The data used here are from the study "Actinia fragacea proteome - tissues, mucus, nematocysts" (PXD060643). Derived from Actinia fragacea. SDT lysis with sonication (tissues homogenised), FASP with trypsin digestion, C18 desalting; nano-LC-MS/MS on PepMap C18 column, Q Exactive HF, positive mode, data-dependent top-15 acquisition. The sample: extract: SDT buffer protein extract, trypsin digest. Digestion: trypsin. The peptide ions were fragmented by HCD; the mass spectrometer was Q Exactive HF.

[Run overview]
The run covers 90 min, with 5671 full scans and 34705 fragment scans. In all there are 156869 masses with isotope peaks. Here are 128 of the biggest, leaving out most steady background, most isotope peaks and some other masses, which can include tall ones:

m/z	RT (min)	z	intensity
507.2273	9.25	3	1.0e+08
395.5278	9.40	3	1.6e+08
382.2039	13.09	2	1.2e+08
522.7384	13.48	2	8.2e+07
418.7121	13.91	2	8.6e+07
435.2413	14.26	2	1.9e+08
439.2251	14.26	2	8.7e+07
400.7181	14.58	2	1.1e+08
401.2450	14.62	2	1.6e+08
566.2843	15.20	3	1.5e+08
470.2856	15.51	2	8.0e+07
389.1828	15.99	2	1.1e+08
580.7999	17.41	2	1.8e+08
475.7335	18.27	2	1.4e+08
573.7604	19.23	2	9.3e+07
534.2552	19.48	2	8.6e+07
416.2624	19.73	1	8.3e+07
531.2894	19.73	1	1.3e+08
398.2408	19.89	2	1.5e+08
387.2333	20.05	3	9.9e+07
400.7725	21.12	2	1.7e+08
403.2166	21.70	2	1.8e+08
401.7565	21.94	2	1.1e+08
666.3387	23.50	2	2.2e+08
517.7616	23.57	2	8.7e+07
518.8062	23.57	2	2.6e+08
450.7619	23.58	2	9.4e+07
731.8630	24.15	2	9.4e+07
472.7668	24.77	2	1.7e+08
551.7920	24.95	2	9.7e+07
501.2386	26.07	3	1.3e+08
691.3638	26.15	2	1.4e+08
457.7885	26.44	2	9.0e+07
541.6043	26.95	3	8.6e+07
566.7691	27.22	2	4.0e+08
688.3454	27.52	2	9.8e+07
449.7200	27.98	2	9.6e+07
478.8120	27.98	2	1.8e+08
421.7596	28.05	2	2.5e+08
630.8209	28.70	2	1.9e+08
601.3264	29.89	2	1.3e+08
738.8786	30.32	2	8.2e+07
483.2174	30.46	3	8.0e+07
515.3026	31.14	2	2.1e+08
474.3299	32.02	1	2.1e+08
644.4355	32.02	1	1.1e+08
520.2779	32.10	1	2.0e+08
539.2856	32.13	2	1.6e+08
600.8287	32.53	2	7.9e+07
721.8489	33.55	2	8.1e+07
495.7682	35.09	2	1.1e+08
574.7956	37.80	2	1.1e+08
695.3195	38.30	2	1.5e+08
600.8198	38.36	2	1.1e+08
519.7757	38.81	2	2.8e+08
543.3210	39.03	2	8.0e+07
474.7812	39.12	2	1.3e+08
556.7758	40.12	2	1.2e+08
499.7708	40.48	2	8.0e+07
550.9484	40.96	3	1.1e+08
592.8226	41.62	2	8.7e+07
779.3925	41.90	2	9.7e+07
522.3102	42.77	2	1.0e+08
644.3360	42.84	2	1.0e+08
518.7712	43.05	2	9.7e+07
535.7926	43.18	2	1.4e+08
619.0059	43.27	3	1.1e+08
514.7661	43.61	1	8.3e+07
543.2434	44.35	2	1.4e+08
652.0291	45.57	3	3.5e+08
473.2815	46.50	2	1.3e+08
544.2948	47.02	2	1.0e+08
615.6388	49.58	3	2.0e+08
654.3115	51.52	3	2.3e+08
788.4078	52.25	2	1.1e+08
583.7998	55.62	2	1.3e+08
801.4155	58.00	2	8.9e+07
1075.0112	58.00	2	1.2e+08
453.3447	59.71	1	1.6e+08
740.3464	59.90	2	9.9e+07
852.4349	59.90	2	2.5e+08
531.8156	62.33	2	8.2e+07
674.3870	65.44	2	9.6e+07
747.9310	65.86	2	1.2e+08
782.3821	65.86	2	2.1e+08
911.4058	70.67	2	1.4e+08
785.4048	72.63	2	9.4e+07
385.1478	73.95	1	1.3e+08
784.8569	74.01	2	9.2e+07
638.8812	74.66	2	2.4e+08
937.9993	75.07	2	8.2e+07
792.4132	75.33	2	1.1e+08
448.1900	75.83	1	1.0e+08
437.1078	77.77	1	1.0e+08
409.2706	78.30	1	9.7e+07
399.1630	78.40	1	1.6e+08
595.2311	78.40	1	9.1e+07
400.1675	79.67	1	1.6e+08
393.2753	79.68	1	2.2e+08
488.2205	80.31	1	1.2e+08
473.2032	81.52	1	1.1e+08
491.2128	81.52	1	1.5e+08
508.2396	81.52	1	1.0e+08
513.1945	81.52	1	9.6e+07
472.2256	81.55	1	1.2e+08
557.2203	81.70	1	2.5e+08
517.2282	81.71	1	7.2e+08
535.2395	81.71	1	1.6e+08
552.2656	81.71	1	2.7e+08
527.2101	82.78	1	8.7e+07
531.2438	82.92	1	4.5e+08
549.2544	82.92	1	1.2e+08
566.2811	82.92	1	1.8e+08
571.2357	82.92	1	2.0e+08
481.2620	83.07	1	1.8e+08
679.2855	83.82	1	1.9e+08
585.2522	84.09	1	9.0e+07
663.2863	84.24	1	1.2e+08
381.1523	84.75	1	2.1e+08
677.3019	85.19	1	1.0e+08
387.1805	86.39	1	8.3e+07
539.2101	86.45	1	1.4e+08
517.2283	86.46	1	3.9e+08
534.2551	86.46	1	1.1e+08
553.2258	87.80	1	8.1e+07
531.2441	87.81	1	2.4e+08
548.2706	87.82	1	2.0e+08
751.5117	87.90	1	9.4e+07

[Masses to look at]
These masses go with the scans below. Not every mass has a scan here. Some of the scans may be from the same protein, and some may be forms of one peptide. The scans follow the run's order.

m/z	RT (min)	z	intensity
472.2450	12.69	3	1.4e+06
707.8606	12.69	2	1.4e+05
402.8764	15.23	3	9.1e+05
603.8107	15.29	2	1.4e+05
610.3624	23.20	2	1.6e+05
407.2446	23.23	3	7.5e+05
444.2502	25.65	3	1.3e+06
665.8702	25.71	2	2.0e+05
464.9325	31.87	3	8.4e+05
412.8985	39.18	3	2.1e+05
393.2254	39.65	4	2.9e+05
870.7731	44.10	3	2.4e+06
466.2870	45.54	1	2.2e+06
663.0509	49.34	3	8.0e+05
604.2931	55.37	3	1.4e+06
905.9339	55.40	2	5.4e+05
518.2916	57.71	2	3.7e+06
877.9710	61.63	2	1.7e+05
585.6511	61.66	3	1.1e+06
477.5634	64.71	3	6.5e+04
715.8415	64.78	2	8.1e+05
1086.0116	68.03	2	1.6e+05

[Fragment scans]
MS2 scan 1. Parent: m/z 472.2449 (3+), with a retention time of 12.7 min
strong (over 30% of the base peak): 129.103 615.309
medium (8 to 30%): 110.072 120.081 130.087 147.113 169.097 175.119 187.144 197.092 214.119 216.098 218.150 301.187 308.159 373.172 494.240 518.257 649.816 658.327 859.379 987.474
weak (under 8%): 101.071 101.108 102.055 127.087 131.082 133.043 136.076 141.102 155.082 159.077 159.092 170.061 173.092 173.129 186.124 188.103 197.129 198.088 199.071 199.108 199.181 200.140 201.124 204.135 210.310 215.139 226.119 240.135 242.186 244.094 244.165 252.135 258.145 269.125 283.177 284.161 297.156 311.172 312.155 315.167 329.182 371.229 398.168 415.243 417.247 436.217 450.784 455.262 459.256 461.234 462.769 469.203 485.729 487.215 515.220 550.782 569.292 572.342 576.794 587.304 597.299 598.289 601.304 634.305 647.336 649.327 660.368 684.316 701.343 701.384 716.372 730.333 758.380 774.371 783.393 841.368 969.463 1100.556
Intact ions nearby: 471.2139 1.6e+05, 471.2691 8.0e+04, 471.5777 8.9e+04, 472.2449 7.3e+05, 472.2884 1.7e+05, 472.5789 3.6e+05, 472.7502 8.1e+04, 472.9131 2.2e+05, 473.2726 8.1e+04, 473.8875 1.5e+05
Peptide: VNTLKEDPGNEAK (0.99)
Peaks accounted for: 101.11 = K immonium | 102.06 = E immonium | 129.10 = y1-18 | 130.09 = y1-17 | 147.11 = y1 | 186.12 = a2 | 197.09 = b2-17 | 200.14 = y2-18 | 201.12 = y2-17 | 214.12 = b2 | 218.15 = y2 | 269.13 = int(PGN) | 297.16 = b3-18 | 308.16 = y6(2+) | 315.17 = b3 | 329.18 = y3-18 | 371.23 = int(LKE) | 373.17 = int(KED) | 398.17 = int(PGNE) | 461.23 = y4 | 469.20 = int(PGNEA) | 485.73 = y9-17(2+) | 494.24 = y9(2+) | 518.26 = y5 | 550.78 = y10(2+) | 597.30 = y6-18 | 598.29 = y6-17 | 601.30 = y11(2+) | 615.31 = y6 | 649.33 = y12-18(2+) | 649.82 = y12-17(2+) | 658.33 = y12(2+) | 730.33 = y7 | 783.39 = b7-17 | 841.37 = y8-18 | 859.38 = y8 | 969.46 = y9-18 | 987.47 = y9 | 1100.56 = y10

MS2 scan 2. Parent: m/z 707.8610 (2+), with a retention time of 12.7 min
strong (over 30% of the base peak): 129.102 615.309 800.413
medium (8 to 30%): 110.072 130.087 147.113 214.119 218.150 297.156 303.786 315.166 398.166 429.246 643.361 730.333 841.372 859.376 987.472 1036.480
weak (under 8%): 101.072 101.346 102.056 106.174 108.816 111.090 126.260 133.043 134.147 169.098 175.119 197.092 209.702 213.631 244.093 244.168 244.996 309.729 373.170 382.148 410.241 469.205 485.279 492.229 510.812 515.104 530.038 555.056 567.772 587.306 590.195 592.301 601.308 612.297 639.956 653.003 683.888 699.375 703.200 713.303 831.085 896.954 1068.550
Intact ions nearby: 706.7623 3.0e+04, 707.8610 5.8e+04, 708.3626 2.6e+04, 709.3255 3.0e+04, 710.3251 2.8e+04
Same neutral mass as scan 1, at another charge and at about the same time. Recurring here: scan 1's b3, y1, y2, y6, y7, y8, y9 and y11(2+).
Peptide: VNTLKEDPGNEAK (0.99)
Peaks accounted for: 102.06 = E immonium | 129.10 = y1-18 | 130.09 = y1-17 | 147.11 = y1 | 197.09 = b2-17 | 214.12 = b2 | 218.15 = y2 | 244.09 = int(NE) | 297.16 = b3-18 | 315.17 = b3 | 373.17 = int(KED) | 398.17 = int(PGNE) | 410.24 = b4-18 | 469.21 = int(PGNEA) | 592.30 = y11-18(2+) | 601.31 = y11(2+) | 615.31 = y6 | 713.30 = y7-17 | 730.33 = y7 | 800.41 = b7 | 841.37 = y8-18 | 859.38 = y8 | 987.47 = y9

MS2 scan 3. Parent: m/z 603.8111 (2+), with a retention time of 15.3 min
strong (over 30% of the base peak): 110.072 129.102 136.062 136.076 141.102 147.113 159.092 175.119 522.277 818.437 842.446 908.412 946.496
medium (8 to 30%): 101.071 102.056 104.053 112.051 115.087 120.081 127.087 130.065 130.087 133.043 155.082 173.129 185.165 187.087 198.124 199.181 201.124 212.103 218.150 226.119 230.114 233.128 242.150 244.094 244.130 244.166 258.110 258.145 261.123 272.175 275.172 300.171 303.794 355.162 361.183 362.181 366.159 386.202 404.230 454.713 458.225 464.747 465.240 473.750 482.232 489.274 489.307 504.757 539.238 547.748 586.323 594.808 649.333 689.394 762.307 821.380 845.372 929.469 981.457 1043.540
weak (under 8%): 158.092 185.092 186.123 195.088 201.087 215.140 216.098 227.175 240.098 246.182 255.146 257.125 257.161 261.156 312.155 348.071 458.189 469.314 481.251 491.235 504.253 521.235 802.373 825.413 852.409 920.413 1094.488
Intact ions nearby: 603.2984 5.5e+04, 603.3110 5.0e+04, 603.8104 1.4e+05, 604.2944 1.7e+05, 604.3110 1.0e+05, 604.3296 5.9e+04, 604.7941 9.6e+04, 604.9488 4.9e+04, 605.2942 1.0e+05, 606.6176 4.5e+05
Peptide: YPQESLKADR (0.95)
Peaks accounted for: 101.07 = Q immonium | 102.06 = E immonium | 136.08 = Y immonium | 158.09 = y1-17 | 175.12 = y1 | 233.13 = a2 | 261.12 = b2 | 355.16 = int(PQE) | 361.18 = y3 | 458.23 = int(QESL) | 464.75 = y8-18(2+) | 465.24 = y8-17(2+) | 473.75 = y8(2+) | 489.27 = y4 | 522.28 = y9(2+) | 594.81 = precursor-18(2+) | 689.39 = y6 | 818.44 = y7 | 929.47 = y8-17 | 946.50 = y8 | 1043.54 = y9

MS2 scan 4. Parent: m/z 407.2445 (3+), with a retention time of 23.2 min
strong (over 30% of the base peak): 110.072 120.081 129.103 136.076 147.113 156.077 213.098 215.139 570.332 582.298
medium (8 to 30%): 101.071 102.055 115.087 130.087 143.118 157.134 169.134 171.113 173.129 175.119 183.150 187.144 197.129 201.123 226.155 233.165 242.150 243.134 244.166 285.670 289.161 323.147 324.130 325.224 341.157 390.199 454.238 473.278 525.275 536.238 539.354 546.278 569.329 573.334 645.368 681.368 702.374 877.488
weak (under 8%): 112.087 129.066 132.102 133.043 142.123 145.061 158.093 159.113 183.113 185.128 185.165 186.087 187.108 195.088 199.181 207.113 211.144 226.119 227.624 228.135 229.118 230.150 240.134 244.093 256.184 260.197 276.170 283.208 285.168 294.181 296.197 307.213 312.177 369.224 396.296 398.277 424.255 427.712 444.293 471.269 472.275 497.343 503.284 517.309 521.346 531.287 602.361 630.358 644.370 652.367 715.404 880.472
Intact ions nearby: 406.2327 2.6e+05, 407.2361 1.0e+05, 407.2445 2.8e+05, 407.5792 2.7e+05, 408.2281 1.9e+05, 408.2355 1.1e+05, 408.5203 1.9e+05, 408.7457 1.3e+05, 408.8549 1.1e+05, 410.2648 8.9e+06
Peptide: LTKPVVGAIQGH (0.99)
Peaks accounted for: 101.07 = Q immonium | 110.07 = H immonium | 156.08 = y1 | 187.14 = a2 | 195.09 = y2-18 | 197.13 = b2-18 | 213.10 = y2 | 215.14 = b2 | 227.62 = y4(2+) | 228.14 = int(VGA) | 242.15 = int(GAI) | 296.20 = int(PVV) | 323.15 = y3-18 | 324.13 = y3-17 | 325.22 = b3-18 | 341.16 = y3 | 424.26 = int(PVVGA) | 454.24 = y4 | 521.35 = b5-18 | 525.28 = y5 | 539.35 = b5 | 582.30 = y6 | 681.37 = y7 | 877.49 = y9

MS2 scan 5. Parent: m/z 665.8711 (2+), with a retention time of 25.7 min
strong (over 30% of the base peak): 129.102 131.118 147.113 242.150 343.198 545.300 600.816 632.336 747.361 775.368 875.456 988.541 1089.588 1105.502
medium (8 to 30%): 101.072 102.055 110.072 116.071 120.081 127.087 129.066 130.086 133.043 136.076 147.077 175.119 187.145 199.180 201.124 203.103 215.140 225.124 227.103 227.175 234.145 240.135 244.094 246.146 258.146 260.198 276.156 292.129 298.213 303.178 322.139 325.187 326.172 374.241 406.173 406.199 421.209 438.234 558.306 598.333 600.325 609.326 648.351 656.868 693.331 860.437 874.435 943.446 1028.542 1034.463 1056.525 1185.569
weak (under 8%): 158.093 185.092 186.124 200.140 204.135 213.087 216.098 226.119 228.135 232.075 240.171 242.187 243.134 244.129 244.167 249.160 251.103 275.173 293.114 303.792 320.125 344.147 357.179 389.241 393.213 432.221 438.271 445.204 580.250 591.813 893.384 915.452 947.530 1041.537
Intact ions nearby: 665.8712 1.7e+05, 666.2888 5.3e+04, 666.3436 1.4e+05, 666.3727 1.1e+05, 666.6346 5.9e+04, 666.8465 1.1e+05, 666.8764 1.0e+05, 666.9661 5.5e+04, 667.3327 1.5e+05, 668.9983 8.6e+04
Peptide: LQTIKDSIEGAR (0.99)
Peaks accounted for: 101.07 = Q immonium | 102.06 = E immonium | 158.09 = y1-17 | 175.12 = y1 | 225.12 = b2-17 | 242.15 = b2 | 303.18 = y3 | 325.19 = b3-18 | 326.17 = b3-17 | 343.20 = b3 | 432.22 = y4 | 438.23 = y8(2+) | 438.27 = b4-18 | 545.30 = y5 | 600.33 = y11-18(2+) | 600.82 = y11-17(2+) | 609.33 = y11(2+) | 632.34 = y6 | 656.87 = precursor-18(2+) | 747.36 = y7 | 875.46 = y8 | 988.54 = y9 | 1089.59 = y10

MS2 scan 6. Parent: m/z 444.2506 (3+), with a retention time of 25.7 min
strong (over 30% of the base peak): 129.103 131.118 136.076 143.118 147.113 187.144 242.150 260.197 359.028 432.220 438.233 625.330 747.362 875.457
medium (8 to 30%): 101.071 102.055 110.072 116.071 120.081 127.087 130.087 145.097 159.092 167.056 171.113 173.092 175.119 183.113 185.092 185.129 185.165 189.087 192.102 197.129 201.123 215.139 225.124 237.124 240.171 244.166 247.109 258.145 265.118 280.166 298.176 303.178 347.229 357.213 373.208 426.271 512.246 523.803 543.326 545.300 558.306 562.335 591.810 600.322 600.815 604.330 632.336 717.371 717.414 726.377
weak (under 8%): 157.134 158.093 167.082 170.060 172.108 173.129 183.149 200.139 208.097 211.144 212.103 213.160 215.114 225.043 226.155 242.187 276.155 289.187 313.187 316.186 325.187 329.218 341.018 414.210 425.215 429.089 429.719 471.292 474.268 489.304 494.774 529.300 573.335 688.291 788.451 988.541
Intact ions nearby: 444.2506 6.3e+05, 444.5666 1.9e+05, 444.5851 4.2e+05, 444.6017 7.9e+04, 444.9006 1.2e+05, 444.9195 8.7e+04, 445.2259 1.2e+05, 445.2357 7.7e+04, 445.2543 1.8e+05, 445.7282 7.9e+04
The same neutral mass as scan 5, at another charge and at about the same time. Recurring here: that scan's y3, y4, y5, y6, y7, y8, y8(2+) and y9.
Peptide: LQTIKDSIEGAR (0.99)
Peaks accounted for: 101.07 = Q immonium | 102.06 = E immonium | 158.09 = y1-17 | 175.12 = y1 | 225.12 = b2-17 | 242.15 = b2 | 303.18 = y3 | 325.19 = b3-18 | 357.21 = int(IKD) | 414.21 = y4-18 | 429.72 = y8-17(2+) | 432.22 = y4 | 438.23 = y8(2+) | 471.29 = int(QTIK) | 494.77 = y9(2+) | 545.30 = y5 | 600.32 = y11-18(2+) | 600.82 = y11-17(2+) | 632.34 = y6 | 747.36 = y7 | 875.46 = y8 | 988.54 = y9

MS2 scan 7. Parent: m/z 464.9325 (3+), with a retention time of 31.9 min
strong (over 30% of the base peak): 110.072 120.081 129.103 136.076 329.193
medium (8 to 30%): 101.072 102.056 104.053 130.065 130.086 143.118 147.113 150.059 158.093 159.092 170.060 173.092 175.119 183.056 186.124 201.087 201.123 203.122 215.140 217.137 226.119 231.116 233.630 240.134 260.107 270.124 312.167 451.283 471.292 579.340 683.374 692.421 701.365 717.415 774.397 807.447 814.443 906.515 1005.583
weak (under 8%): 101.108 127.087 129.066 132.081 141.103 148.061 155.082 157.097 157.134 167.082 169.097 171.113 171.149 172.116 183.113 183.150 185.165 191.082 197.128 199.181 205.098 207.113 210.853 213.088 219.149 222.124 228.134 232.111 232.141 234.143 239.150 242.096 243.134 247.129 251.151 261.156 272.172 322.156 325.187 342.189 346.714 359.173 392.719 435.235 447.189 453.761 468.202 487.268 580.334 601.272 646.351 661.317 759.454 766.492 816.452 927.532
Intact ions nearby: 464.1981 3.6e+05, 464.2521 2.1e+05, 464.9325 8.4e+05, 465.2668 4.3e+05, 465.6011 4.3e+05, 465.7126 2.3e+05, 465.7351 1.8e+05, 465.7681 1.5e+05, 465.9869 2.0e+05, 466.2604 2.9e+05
Peptide: KQMVVDILHPGR (0.99)
Peaks accounted for: 101.07 = Q immonium | 101.11 = a1 | 104.05 = M immonium | 110.07 = H immonium | 158.09 = y1-17 | 175.12 = y1 | 232.14 = y2 | 233.63 = y4(2+) | 239.15 = b2-18 | 240.13 = b2-17 | 312.17 = y3-17 | 329.19 = y3 | 346.71 = y6(2+) | 359.17 = int(QMV) | 453.76 = y8(2+) | 487.27 = b4 | 579.34 = y5 | 692.42 = y6 | 701.37 = b6 | 807.45 = y7 | 814.44 = b7 | 906.52 = y8 | 927.53 = b8 | 1005.58 = y9

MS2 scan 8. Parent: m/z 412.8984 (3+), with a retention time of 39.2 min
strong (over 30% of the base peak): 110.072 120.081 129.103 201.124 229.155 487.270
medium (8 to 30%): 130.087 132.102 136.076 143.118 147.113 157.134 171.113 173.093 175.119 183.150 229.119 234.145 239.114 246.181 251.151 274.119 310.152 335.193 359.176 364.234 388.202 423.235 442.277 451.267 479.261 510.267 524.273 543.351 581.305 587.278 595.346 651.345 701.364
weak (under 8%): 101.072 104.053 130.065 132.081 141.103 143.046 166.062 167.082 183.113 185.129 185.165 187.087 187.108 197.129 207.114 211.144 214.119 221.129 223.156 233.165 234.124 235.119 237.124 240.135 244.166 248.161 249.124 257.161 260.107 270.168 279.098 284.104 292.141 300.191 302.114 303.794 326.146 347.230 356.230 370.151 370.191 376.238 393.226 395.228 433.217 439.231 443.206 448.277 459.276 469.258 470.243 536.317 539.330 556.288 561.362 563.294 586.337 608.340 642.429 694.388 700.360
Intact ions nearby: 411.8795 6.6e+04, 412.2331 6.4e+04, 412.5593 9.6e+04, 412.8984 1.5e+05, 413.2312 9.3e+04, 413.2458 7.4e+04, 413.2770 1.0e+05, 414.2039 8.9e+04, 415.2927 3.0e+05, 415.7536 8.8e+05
Against scan 7, this peptide measures about 156.10 Da lighter. The peaks in common include scan 7's b4 and b6. Moved by the same mass: scan 7's y3 to 173.09 (y2 here), y5 to 423.24 (y4 here), y6 to 536.32 (y5 here), y7 to 651.35 (y6 here).
Peptide: KQMVVDILHPG (0.99)
Peaks accounted for: 101.07 = Q immonium | 104.05 = M immonium | 110.07 = H immonium | 173.09 = y2 | 240.14 = b2-17 | 257.16 = b2 | 292.14 = y3-18 | 310.15 = y3 | 370.19 = b3-18 | 388.20 = b3 | 423.24 = y4 | 459.28 = a4 | 469.26 = b4-18 | 470.24 = b4-17 | 487.27 = b4 | 536.32 = y5 | 586.34 = b5 | 651.35 = y6 | 701.36 = b6

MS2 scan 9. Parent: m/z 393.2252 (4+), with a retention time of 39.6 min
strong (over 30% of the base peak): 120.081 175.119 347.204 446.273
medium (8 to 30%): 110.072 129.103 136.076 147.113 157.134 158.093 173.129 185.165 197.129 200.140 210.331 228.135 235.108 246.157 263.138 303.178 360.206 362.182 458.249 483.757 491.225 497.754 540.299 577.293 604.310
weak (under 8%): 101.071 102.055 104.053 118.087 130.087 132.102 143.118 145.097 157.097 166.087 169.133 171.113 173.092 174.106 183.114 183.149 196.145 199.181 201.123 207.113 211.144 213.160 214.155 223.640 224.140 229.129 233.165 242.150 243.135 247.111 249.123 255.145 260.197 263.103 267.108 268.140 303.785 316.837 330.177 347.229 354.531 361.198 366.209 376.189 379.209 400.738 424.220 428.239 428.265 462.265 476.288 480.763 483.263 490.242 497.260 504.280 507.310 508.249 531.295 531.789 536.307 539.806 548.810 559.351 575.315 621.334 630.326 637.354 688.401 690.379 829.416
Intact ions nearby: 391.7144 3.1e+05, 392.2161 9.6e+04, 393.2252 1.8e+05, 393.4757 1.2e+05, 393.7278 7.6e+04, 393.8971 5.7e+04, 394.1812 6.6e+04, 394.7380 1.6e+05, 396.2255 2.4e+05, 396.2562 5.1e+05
Peptide: QIHEIKDFLVTAR (0.99)
Peaks accounted for: 101.07 = a1 | 102.06 = E immonium | 110.07 = H immonium | 120.08 = F immonium | 145.10 = int(TA-28) | 158.09 = y1-17 | 173.09 = int(TA) | 173.13 = int(VT-28) | 174.11 = y3(2+) | 175.12 = y1 | 183.11 = int(VT-18) | 185.17 = int(LV-28) | 201.12 = int(VT) | 213.16 = int(LV) | 214.16 = a2 | 223.64 = y4(2+) | 224.14 = b2-18 | 229.13 = y2-17 | 235.11 = int(DF-28) | 242.15 = b2 | 243.14 = int(EI) | 246.16 = y2 | 263.10 = int(DF) | 267.11 = int(HE) | 330.18 = y3-17 | 347.20 = y3 | 361.20 = b3-18 | 362.18 = b3-17 | 366.21 = b6-18(2+) | 376.19 = int(DFL) | 379.21 = b3 | 424.22 = b7-17(2+) | 428.27 = y4-18 | 446.27 = y4 | 490.24 = b4-18 | 491.23 = b4-17 | 497.26 = b8-18(2+) | 497.75 = b8-17(2+) | 504.28 = int(IKDF) | 508.25 = b4 | 559.35 = y5 | 604.31 = b5-17 | 621.33 = b5

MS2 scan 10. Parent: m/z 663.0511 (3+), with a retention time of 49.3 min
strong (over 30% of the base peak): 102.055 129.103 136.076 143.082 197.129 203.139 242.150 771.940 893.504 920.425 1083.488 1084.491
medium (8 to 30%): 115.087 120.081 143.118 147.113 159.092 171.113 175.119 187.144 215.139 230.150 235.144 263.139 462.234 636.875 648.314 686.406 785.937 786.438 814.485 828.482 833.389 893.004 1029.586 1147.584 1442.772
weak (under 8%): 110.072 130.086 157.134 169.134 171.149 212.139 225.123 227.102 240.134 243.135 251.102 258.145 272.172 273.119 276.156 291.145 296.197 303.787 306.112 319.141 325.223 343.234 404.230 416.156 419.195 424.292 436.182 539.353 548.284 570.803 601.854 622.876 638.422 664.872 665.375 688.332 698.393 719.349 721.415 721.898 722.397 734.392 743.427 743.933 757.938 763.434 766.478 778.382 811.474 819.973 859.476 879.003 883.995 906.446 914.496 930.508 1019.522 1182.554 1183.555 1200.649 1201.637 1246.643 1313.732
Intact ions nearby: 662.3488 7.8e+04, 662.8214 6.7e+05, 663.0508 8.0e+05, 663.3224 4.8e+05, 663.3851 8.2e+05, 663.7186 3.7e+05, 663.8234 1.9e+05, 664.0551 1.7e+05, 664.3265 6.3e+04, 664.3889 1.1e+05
Peptide: LTKPVVGAIQGHAVGGGLELA (0.99)
Peaks accounted for: 102.06 = E immonium | 110.07 = H immonium | 187.14 = a2 | 197.13 = b2-18 | 203.14 = y2 | 215.14 = b2 | 242.15 = int(GAI) | 296.20 = int(PVV) | 325.22 = b3-18 | 343.23 = b3 | 424.29 = int(KPVV) | 539.35 = b5 | 636.88 = b13(2+) | 638.42 = b6 | 686.41 = b14(2+) | 743.43 = b16(2+) | 743.93 = b16(2+) isotope | 763.43 = b17-17(2+) | 766.48 = b8 | 771.94 = b17(2+) | 786.44 = y9 | 819.97 = b18-17(2+) | 828.48 = b18(2+) | 884.00 = b19-18(2+) | 893.00 = b19(2+) | 893.50 = b19(2+) isotope

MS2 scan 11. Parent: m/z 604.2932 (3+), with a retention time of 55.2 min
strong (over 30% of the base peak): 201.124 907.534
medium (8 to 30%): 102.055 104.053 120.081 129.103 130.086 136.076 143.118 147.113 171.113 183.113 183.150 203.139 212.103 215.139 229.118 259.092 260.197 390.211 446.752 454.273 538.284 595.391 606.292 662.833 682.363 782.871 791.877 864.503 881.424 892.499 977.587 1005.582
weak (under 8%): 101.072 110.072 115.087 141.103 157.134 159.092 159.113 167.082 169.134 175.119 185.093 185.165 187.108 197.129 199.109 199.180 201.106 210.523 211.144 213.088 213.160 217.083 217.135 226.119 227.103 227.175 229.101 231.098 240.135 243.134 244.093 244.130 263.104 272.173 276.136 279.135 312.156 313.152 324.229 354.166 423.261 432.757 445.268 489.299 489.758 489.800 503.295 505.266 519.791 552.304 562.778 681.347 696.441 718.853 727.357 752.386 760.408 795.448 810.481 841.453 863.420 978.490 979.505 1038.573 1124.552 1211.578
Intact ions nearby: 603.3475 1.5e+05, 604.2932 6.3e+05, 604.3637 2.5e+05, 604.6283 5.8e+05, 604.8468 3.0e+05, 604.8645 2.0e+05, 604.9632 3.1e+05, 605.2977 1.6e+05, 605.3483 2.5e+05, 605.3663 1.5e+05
Peptide: DLEELSDKEAEEYLK (0.99)
Peaks accounted for: 102.06 = E immonium | 129.10 = y1-18 | 130.09 = y1-17 | 136.08 = Y immonium | 147.11 = y1 | 201.12 = a2 | 229.12 = b2 | 260.20 = y2 | 423.26 = y3 | 505.27 = y8(2+) | 552.30 = y4 | 562.78 = y9(2+) | 606.29 = y10(2+) | 662.83 = y11(2+) | 681.35 = y5 | 727.36 = y12(2+) | 752.39 = y6 | 782.87 = y13-18(2+) | 791.88 = y13(2+) | 863.42 = y7-18 | 881.42 = y7 | 1124.55 = y9 | 1211.58 = y10

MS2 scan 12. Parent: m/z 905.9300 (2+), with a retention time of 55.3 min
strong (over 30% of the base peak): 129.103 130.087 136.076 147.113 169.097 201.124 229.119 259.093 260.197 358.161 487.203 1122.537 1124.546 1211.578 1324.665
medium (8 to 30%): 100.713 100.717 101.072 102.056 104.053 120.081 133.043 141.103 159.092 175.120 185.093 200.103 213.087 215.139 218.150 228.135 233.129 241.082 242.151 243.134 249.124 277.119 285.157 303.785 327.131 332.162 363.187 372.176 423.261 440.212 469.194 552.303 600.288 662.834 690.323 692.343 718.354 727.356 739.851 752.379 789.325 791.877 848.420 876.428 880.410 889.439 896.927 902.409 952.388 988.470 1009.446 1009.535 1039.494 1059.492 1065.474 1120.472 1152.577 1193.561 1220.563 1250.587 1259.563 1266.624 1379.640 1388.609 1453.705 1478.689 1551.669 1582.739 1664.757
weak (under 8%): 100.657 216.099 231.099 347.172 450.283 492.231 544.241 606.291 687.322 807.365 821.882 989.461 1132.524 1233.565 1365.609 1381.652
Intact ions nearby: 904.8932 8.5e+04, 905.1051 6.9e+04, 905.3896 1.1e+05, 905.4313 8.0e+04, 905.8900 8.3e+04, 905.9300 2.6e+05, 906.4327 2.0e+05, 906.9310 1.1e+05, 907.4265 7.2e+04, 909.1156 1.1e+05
The same neutral mass as scan 11, in a different charge state and at about the same time. Shared peaks include scan 11's y4, y6, y9, y10, y10(2+), y11(2+), y12(2+) and y13(2+).
Peptide: DLEELSDKEAEEYLK (0.99)
Peaks accounted for: 102.06 = E immonium | 129.10 = y1-18 | 130.09 = y1-17 | 136.08 = Y immonium | 147.11 = y1 | 201.12 = a2 | 215.14 = int(LE-28) | 229.12 = b2 | 231.10 = int(EE-28) | 241.08 = int(EE-18) | 243.13 = int(LE) | 259.09 = int(EE) | 260.20 = y2 | 358.16 = b3 | 372.18 = int(LEE) | 423.26 = y3 | 469.19 = b4-18 | 487.20 = b4 | 552.30 = y4 | 600.29 = b5 | 606.29 = y10(2+) | 662.83 = y11(2+) | 687.32 = b6 | 718.35 = y12-18(2+) | 727.36 = y12(2+) | 752.38 = y6 | 791.88 = y13(2+) | 848.42 = y14(2+) | 896.93 = precursor-18(2+) | 1059.49 = b9 | 1124.55 = y9 | 1193.56 = y10-18 | 1211.58 = y10 | 1259.56 = b11 | 1324.67 = y11 | 1388.61 = b12 | 1453.71 = y12 | 1551.67 = b13 | 1582.74 = y13 | 1664.76 = b14

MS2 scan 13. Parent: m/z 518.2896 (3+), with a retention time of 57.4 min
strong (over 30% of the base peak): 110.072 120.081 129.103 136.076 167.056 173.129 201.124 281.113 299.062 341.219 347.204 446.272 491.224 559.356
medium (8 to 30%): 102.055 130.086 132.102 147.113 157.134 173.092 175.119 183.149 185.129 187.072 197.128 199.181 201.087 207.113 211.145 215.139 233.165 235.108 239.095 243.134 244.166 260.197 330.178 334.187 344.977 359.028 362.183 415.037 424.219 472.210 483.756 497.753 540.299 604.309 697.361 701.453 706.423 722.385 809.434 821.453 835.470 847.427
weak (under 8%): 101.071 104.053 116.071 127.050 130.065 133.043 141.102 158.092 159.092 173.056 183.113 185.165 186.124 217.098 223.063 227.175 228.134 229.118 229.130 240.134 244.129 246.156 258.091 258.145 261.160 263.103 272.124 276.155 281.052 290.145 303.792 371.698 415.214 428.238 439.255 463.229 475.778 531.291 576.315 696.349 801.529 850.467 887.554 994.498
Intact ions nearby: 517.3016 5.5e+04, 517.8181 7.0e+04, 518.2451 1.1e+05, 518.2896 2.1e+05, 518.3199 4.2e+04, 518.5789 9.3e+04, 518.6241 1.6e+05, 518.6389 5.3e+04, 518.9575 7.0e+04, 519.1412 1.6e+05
Against scan 9, the neutral mass is about 17.02 Da lighter. The peaks in common include scan 9's y1, y2, y3, y4 and y5. Moved by the same mass: scan 9's b3 to 362.18, b4 to 491.22, b5 to 604.31.
Peptide: [-17.0265]-QIHEIKDFLVTAR (0.99)
Peaks accounted for: 101.07 = Q immonium | 102.06 = E immonium | 110.07 = H immonium | 120.08 = F immonium | 158.09 = y1-17 | 175.12 = y1 | 197.13 = a2 | 207.11 = b2-18 | 229.13 = y2-17 | 246.16 = y2 | 330.18 = y3-17 | 334.19 = a3 | 347.20 = y3 | 362.18 = b3 | 415.21 = b7-18(2+) | 424.22 = b7(2+) | 446.27 = y4 | 463.23 = a4 | 491.22 = b4 | 497.75 = b8(2+) | 559.36 = y5 | 576.32 = a5 | 604.31 = b5 | 706.42 = y6 | 821.45 = y7 | 847.43 = b7 | 994.50 = b8

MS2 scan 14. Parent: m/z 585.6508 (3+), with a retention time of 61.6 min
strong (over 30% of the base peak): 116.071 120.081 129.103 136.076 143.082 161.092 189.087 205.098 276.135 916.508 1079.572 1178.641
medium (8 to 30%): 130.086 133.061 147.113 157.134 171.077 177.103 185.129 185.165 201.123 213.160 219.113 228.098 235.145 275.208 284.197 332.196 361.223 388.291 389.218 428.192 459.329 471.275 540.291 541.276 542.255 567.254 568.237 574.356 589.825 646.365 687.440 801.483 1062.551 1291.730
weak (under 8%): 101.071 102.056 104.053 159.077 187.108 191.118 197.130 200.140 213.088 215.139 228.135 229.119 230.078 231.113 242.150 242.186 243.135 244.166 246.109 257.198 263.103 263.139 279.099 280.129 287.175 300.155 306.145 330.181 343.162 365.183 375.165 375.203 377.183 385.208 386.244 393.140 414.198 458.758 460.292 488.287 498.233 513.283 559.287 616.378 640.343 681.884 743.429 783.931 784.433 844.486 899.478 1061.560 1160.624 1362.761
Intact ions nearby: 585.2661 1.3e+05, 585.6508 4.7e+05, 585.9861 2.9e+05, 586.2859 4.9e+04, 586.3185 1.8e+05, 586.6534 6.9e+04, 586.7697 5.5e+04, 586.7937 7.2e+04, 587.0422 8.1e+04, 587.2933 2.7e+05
Peptide: STGFALVYDNLDALKK (0.99)
Peaks accounted for: 120.08 = F immonium | 129.10 = y1-18 | 130.09 = y1-17 | 136.08 = Y immonium | 147.11 = y1 | 157.13 = int(AL-28) | 159.08 = int(TG) | 161.09 = a2 | 171.08 = b2-18 | 177.10 = int(GF-28) | 185.13 = int(AL) | 185.17 = int(LV-28) | 189.09 = b2 | 191.12 = int(FA-28) | 200.14 = int(NL-28) | 201.12 = int(LD-28) | 205.10 = int(GF) | 213.16 = int(LV) | 219.11 = int(FA) | 228.10 = b3-18 | 228.14 = int(NL) | 229.12 = int(LD) | 230.08 = int(DN) | 235.15 = int(VY-28) | 242.19 = int(LK) | 246.11 = b3 | 257.20 = y2-18 | 263.14 = int(VY) | 275.21 = y2 | 276.14 = int(GFA) | 279.10 = int(YD) | 284.20 = int(ALV) | 300.16 = int(LDA) | 306.15 = int(TGF) | 332.20 = int(FAL) | 343.16 = int(DNL) | 375.17 = b4-18 | 377.18 = int(TGFA) | 388.29 = y3 | 389.22 = int(GFAL) | 393.14 = int(YDN) | 414.20 = int(NLDA) | 458.76 = y8(2+) | 459.33 = y4 | 540.29 = y9(2+) | 559.29 = b6-18 | 574.36 = y5 | 589.83 = y10(2+) | 646.37 = y11(2+) | 681.88 = y12(2+) | 687.44 = y6 | 783.93 = y14(2+) | 784.43 = y14(2+) isotope | 801.48 = y7 | 899.48 = y8-17 | 916.51 = y8 | 1061.56 = y9-18 | 1062.55 = y9-17 | 1079.57 = y9 | 1160.62 = y10-18 | 1178.64 = y10 | 1291.73 = y11 | 1362.76 = y12

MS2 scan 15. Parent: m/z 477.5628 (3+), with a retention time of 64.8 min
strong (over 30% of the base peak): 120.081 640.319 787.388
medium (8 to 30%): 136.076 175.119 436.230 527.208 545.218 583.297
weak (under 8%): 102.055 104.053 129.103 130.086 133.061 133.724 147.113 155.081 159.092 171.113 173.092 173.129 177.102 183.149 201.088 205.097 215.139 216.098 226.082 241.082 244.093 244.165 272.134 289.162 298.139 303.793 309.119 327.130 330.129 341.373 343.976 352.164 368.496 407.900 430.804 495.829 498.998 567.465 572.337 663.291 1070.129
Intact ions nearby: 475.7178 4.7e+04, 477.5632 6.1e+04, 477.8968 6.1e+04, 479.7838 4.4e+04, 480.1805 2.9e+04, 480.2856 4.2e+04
Peptide: AEENTVFGFFNR (0.99)
Peaks accounted for: 102.06 = E immonium | 120.08 = F immonium | 173.09 = a2 | 175.12 = y1 | 177.10 = int(FG-28) | 201.09 = b2 | 205.10 = int(FG) | 216.10 = int(NT) | 226.08 = int(EN-18) | 244.09 = int(EN) | 272.13 = y2-17 | 289.16 = y2 | 330.13 = b3 | 352.16 = int(FGF) | 436.23 = y3 | 527.21 = b5-18 | 545.22 = b5 | 583.30 = y4 | 640.32 = y5 | 787.39 = y6

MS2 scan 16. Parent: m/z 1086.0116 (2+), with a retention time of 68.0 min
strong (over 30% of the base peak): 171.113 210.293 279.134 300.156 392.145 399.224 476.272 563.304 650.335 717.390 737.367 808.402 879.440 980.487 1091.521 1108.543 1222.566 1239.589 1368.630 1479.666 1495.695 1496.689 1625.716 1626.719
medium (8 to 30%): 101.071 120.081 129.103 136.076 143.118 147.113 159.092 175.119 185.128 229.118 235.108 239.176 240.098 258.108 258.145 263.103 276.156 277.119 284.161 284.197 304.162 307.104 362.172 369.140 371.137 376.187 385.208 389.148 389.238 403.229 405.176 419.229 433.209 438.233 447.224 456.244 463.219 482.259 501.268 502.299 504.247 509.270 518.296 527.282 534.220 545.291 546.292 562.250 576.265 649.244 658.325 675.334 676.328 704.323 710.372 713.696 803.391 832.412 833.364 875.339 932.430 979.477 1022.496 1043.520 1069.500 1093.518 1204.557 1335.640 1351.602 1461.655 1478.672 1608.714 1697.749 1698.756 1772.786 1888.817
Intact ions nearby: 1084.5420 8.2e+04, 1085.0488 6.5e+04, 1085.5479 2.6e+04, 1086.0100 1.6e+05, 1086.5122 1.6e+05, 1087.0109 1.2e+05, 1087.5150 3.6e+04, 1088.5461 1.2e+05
Peptide: STLTAAMC[+57.0215]LENFDSQVVER (0.99)
Peaks accounted for: 101.07 = Q immonium | 120.08 = F immonium | 175.12 = y1 | 284.16 = b3-18 | 304.16 = y2 | 385.21 = b4-18 | 403.23 = y3 | 456.24 = b5-18 | 502.30 = y4 | 504.25 = int(LENF) | 527.28 = b6-18 | 545.29 = b6 | 658.33 = b7-18 | 676.33 = b7 | 717.39 = y6 | 832.41 = y7 | 979.48 = y8 | 1093.52 = y9 | 1204.56 = y10-18 | 1222.57 = y10 | 1335.64 = y11 | 1478.67 = y12-17 | 1495.70 = y12 | 1608.71 = y13-18 | 1626.72 = y13 | 1697.75 = y14 | 1698.76 = y14 isotope

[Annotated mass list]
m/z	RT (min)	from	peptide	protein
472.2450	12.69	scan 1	VNTLKEDPGNEAK	Enoyl-CoA delta isomerase 2, mitochondrial-like (A0A6P8IT68)
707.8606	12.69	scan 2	VNTLKEDPGNEAK	Enoyl-CoA delta isomerase 2, mitochondrial-like (A0A6P8IT68)
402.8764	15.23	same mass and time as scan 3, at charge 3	YPQESLKADR	Uncharacterized protein LOC116295133 (A0A6P8I1G1)
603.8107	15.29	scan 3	YPQESLKADR	Uncharacterized protein LOC116295133 (A0A6P8I1G1)
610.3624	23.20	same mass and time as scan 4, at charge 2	LTKPVVGAIQGH	Uncharacterized protein LOC116295133 (A0A6P8I1G1)
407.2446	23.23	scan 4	LTKPVVGAIQGH	Uncharacterized protein LOC116295133 (A0A6P8I1G1)
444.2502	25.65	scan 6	LQTIKDSIEGAR	Uncharacterized protein LOC116295133 (A0A6P8I1G1)
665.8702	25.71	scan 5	LQTIKDSIEGAR	Uncharacterized protein LOC116295133 (A0A6P8I1G1)
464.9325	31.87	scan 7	KQMVVDILHPGR	40S ribosomal protein S24 (A0A6P8IMU6)
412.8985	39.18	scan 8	KQMVVDILHPG	40S ribosomal protein S24 (A0A6P8IMU6)
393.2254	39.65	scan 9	QIHEIKDFLVTAR	Large ribosomal subunit protein eL38 (A0A6P8ID84)
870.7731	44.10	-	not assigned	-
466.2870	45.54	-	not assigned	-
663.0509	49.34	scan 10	LTKPVVGAIQGHAVGGGLELA	Uncharacterized protein LOC116295133 (A0A6P8I1G1)
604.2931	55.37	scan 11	DLEELSDKEAEEYLK	Uncharacterized protein LOC116295133 (A0A6P8I1G1)
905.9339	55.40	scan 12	DLEELSDKEAEEYLK	Uncharacterized protein LOC116295133 (A0A6P8I1G1)
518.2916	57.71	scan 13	[-17.0265]-QIHEIKDFLVTAR	Large ribosomal subunit protein eL38 (A0A6P8ID84)
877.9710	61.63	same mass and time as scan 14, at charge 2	STGFALVYDNLDALKK	40S ribosomal protein S24 (A0A6P8IMU6)
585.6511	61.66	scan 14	STGFALVYDNLDALKK	40S ribosomal protein S24 (A0A6P8IMU6)
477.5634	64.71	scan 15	AEENTVFGFFNR	Uncharacterized protein LOC116295133 (A0A6P8I1G1)
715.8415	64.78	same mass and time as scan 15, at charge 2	AEENTVFGFFNR	Uncharacterized protein LOC116295133 (A0A6P8I1G1)
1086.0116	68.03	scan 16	STLTAAMC[+57.0215]LENFDSQVVER	Actin-related protein 2/3 complex subunit 4 (A0A6P8HZG8)

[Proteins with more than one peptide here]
- Scans 3, 4, 5, 6, 10, 11, 12 and 15: 6 peptides of Uncharacterized protein LOC116295133 (LOC116295133, A0A6P8I1G1, Actinia tenebrosa). These scans cover residues 90-104, 123-143, 151-162, 229-238 and 265-276 of its 294 residues.
- Scans 7, 8 and 14: 3 peptides of 40S ribosomal protein S24 (LOC116302886, A0A6P8IMU6, Actinia tenebrosa). These scans cover residues 22-33 and 70-85 of its 131 residues.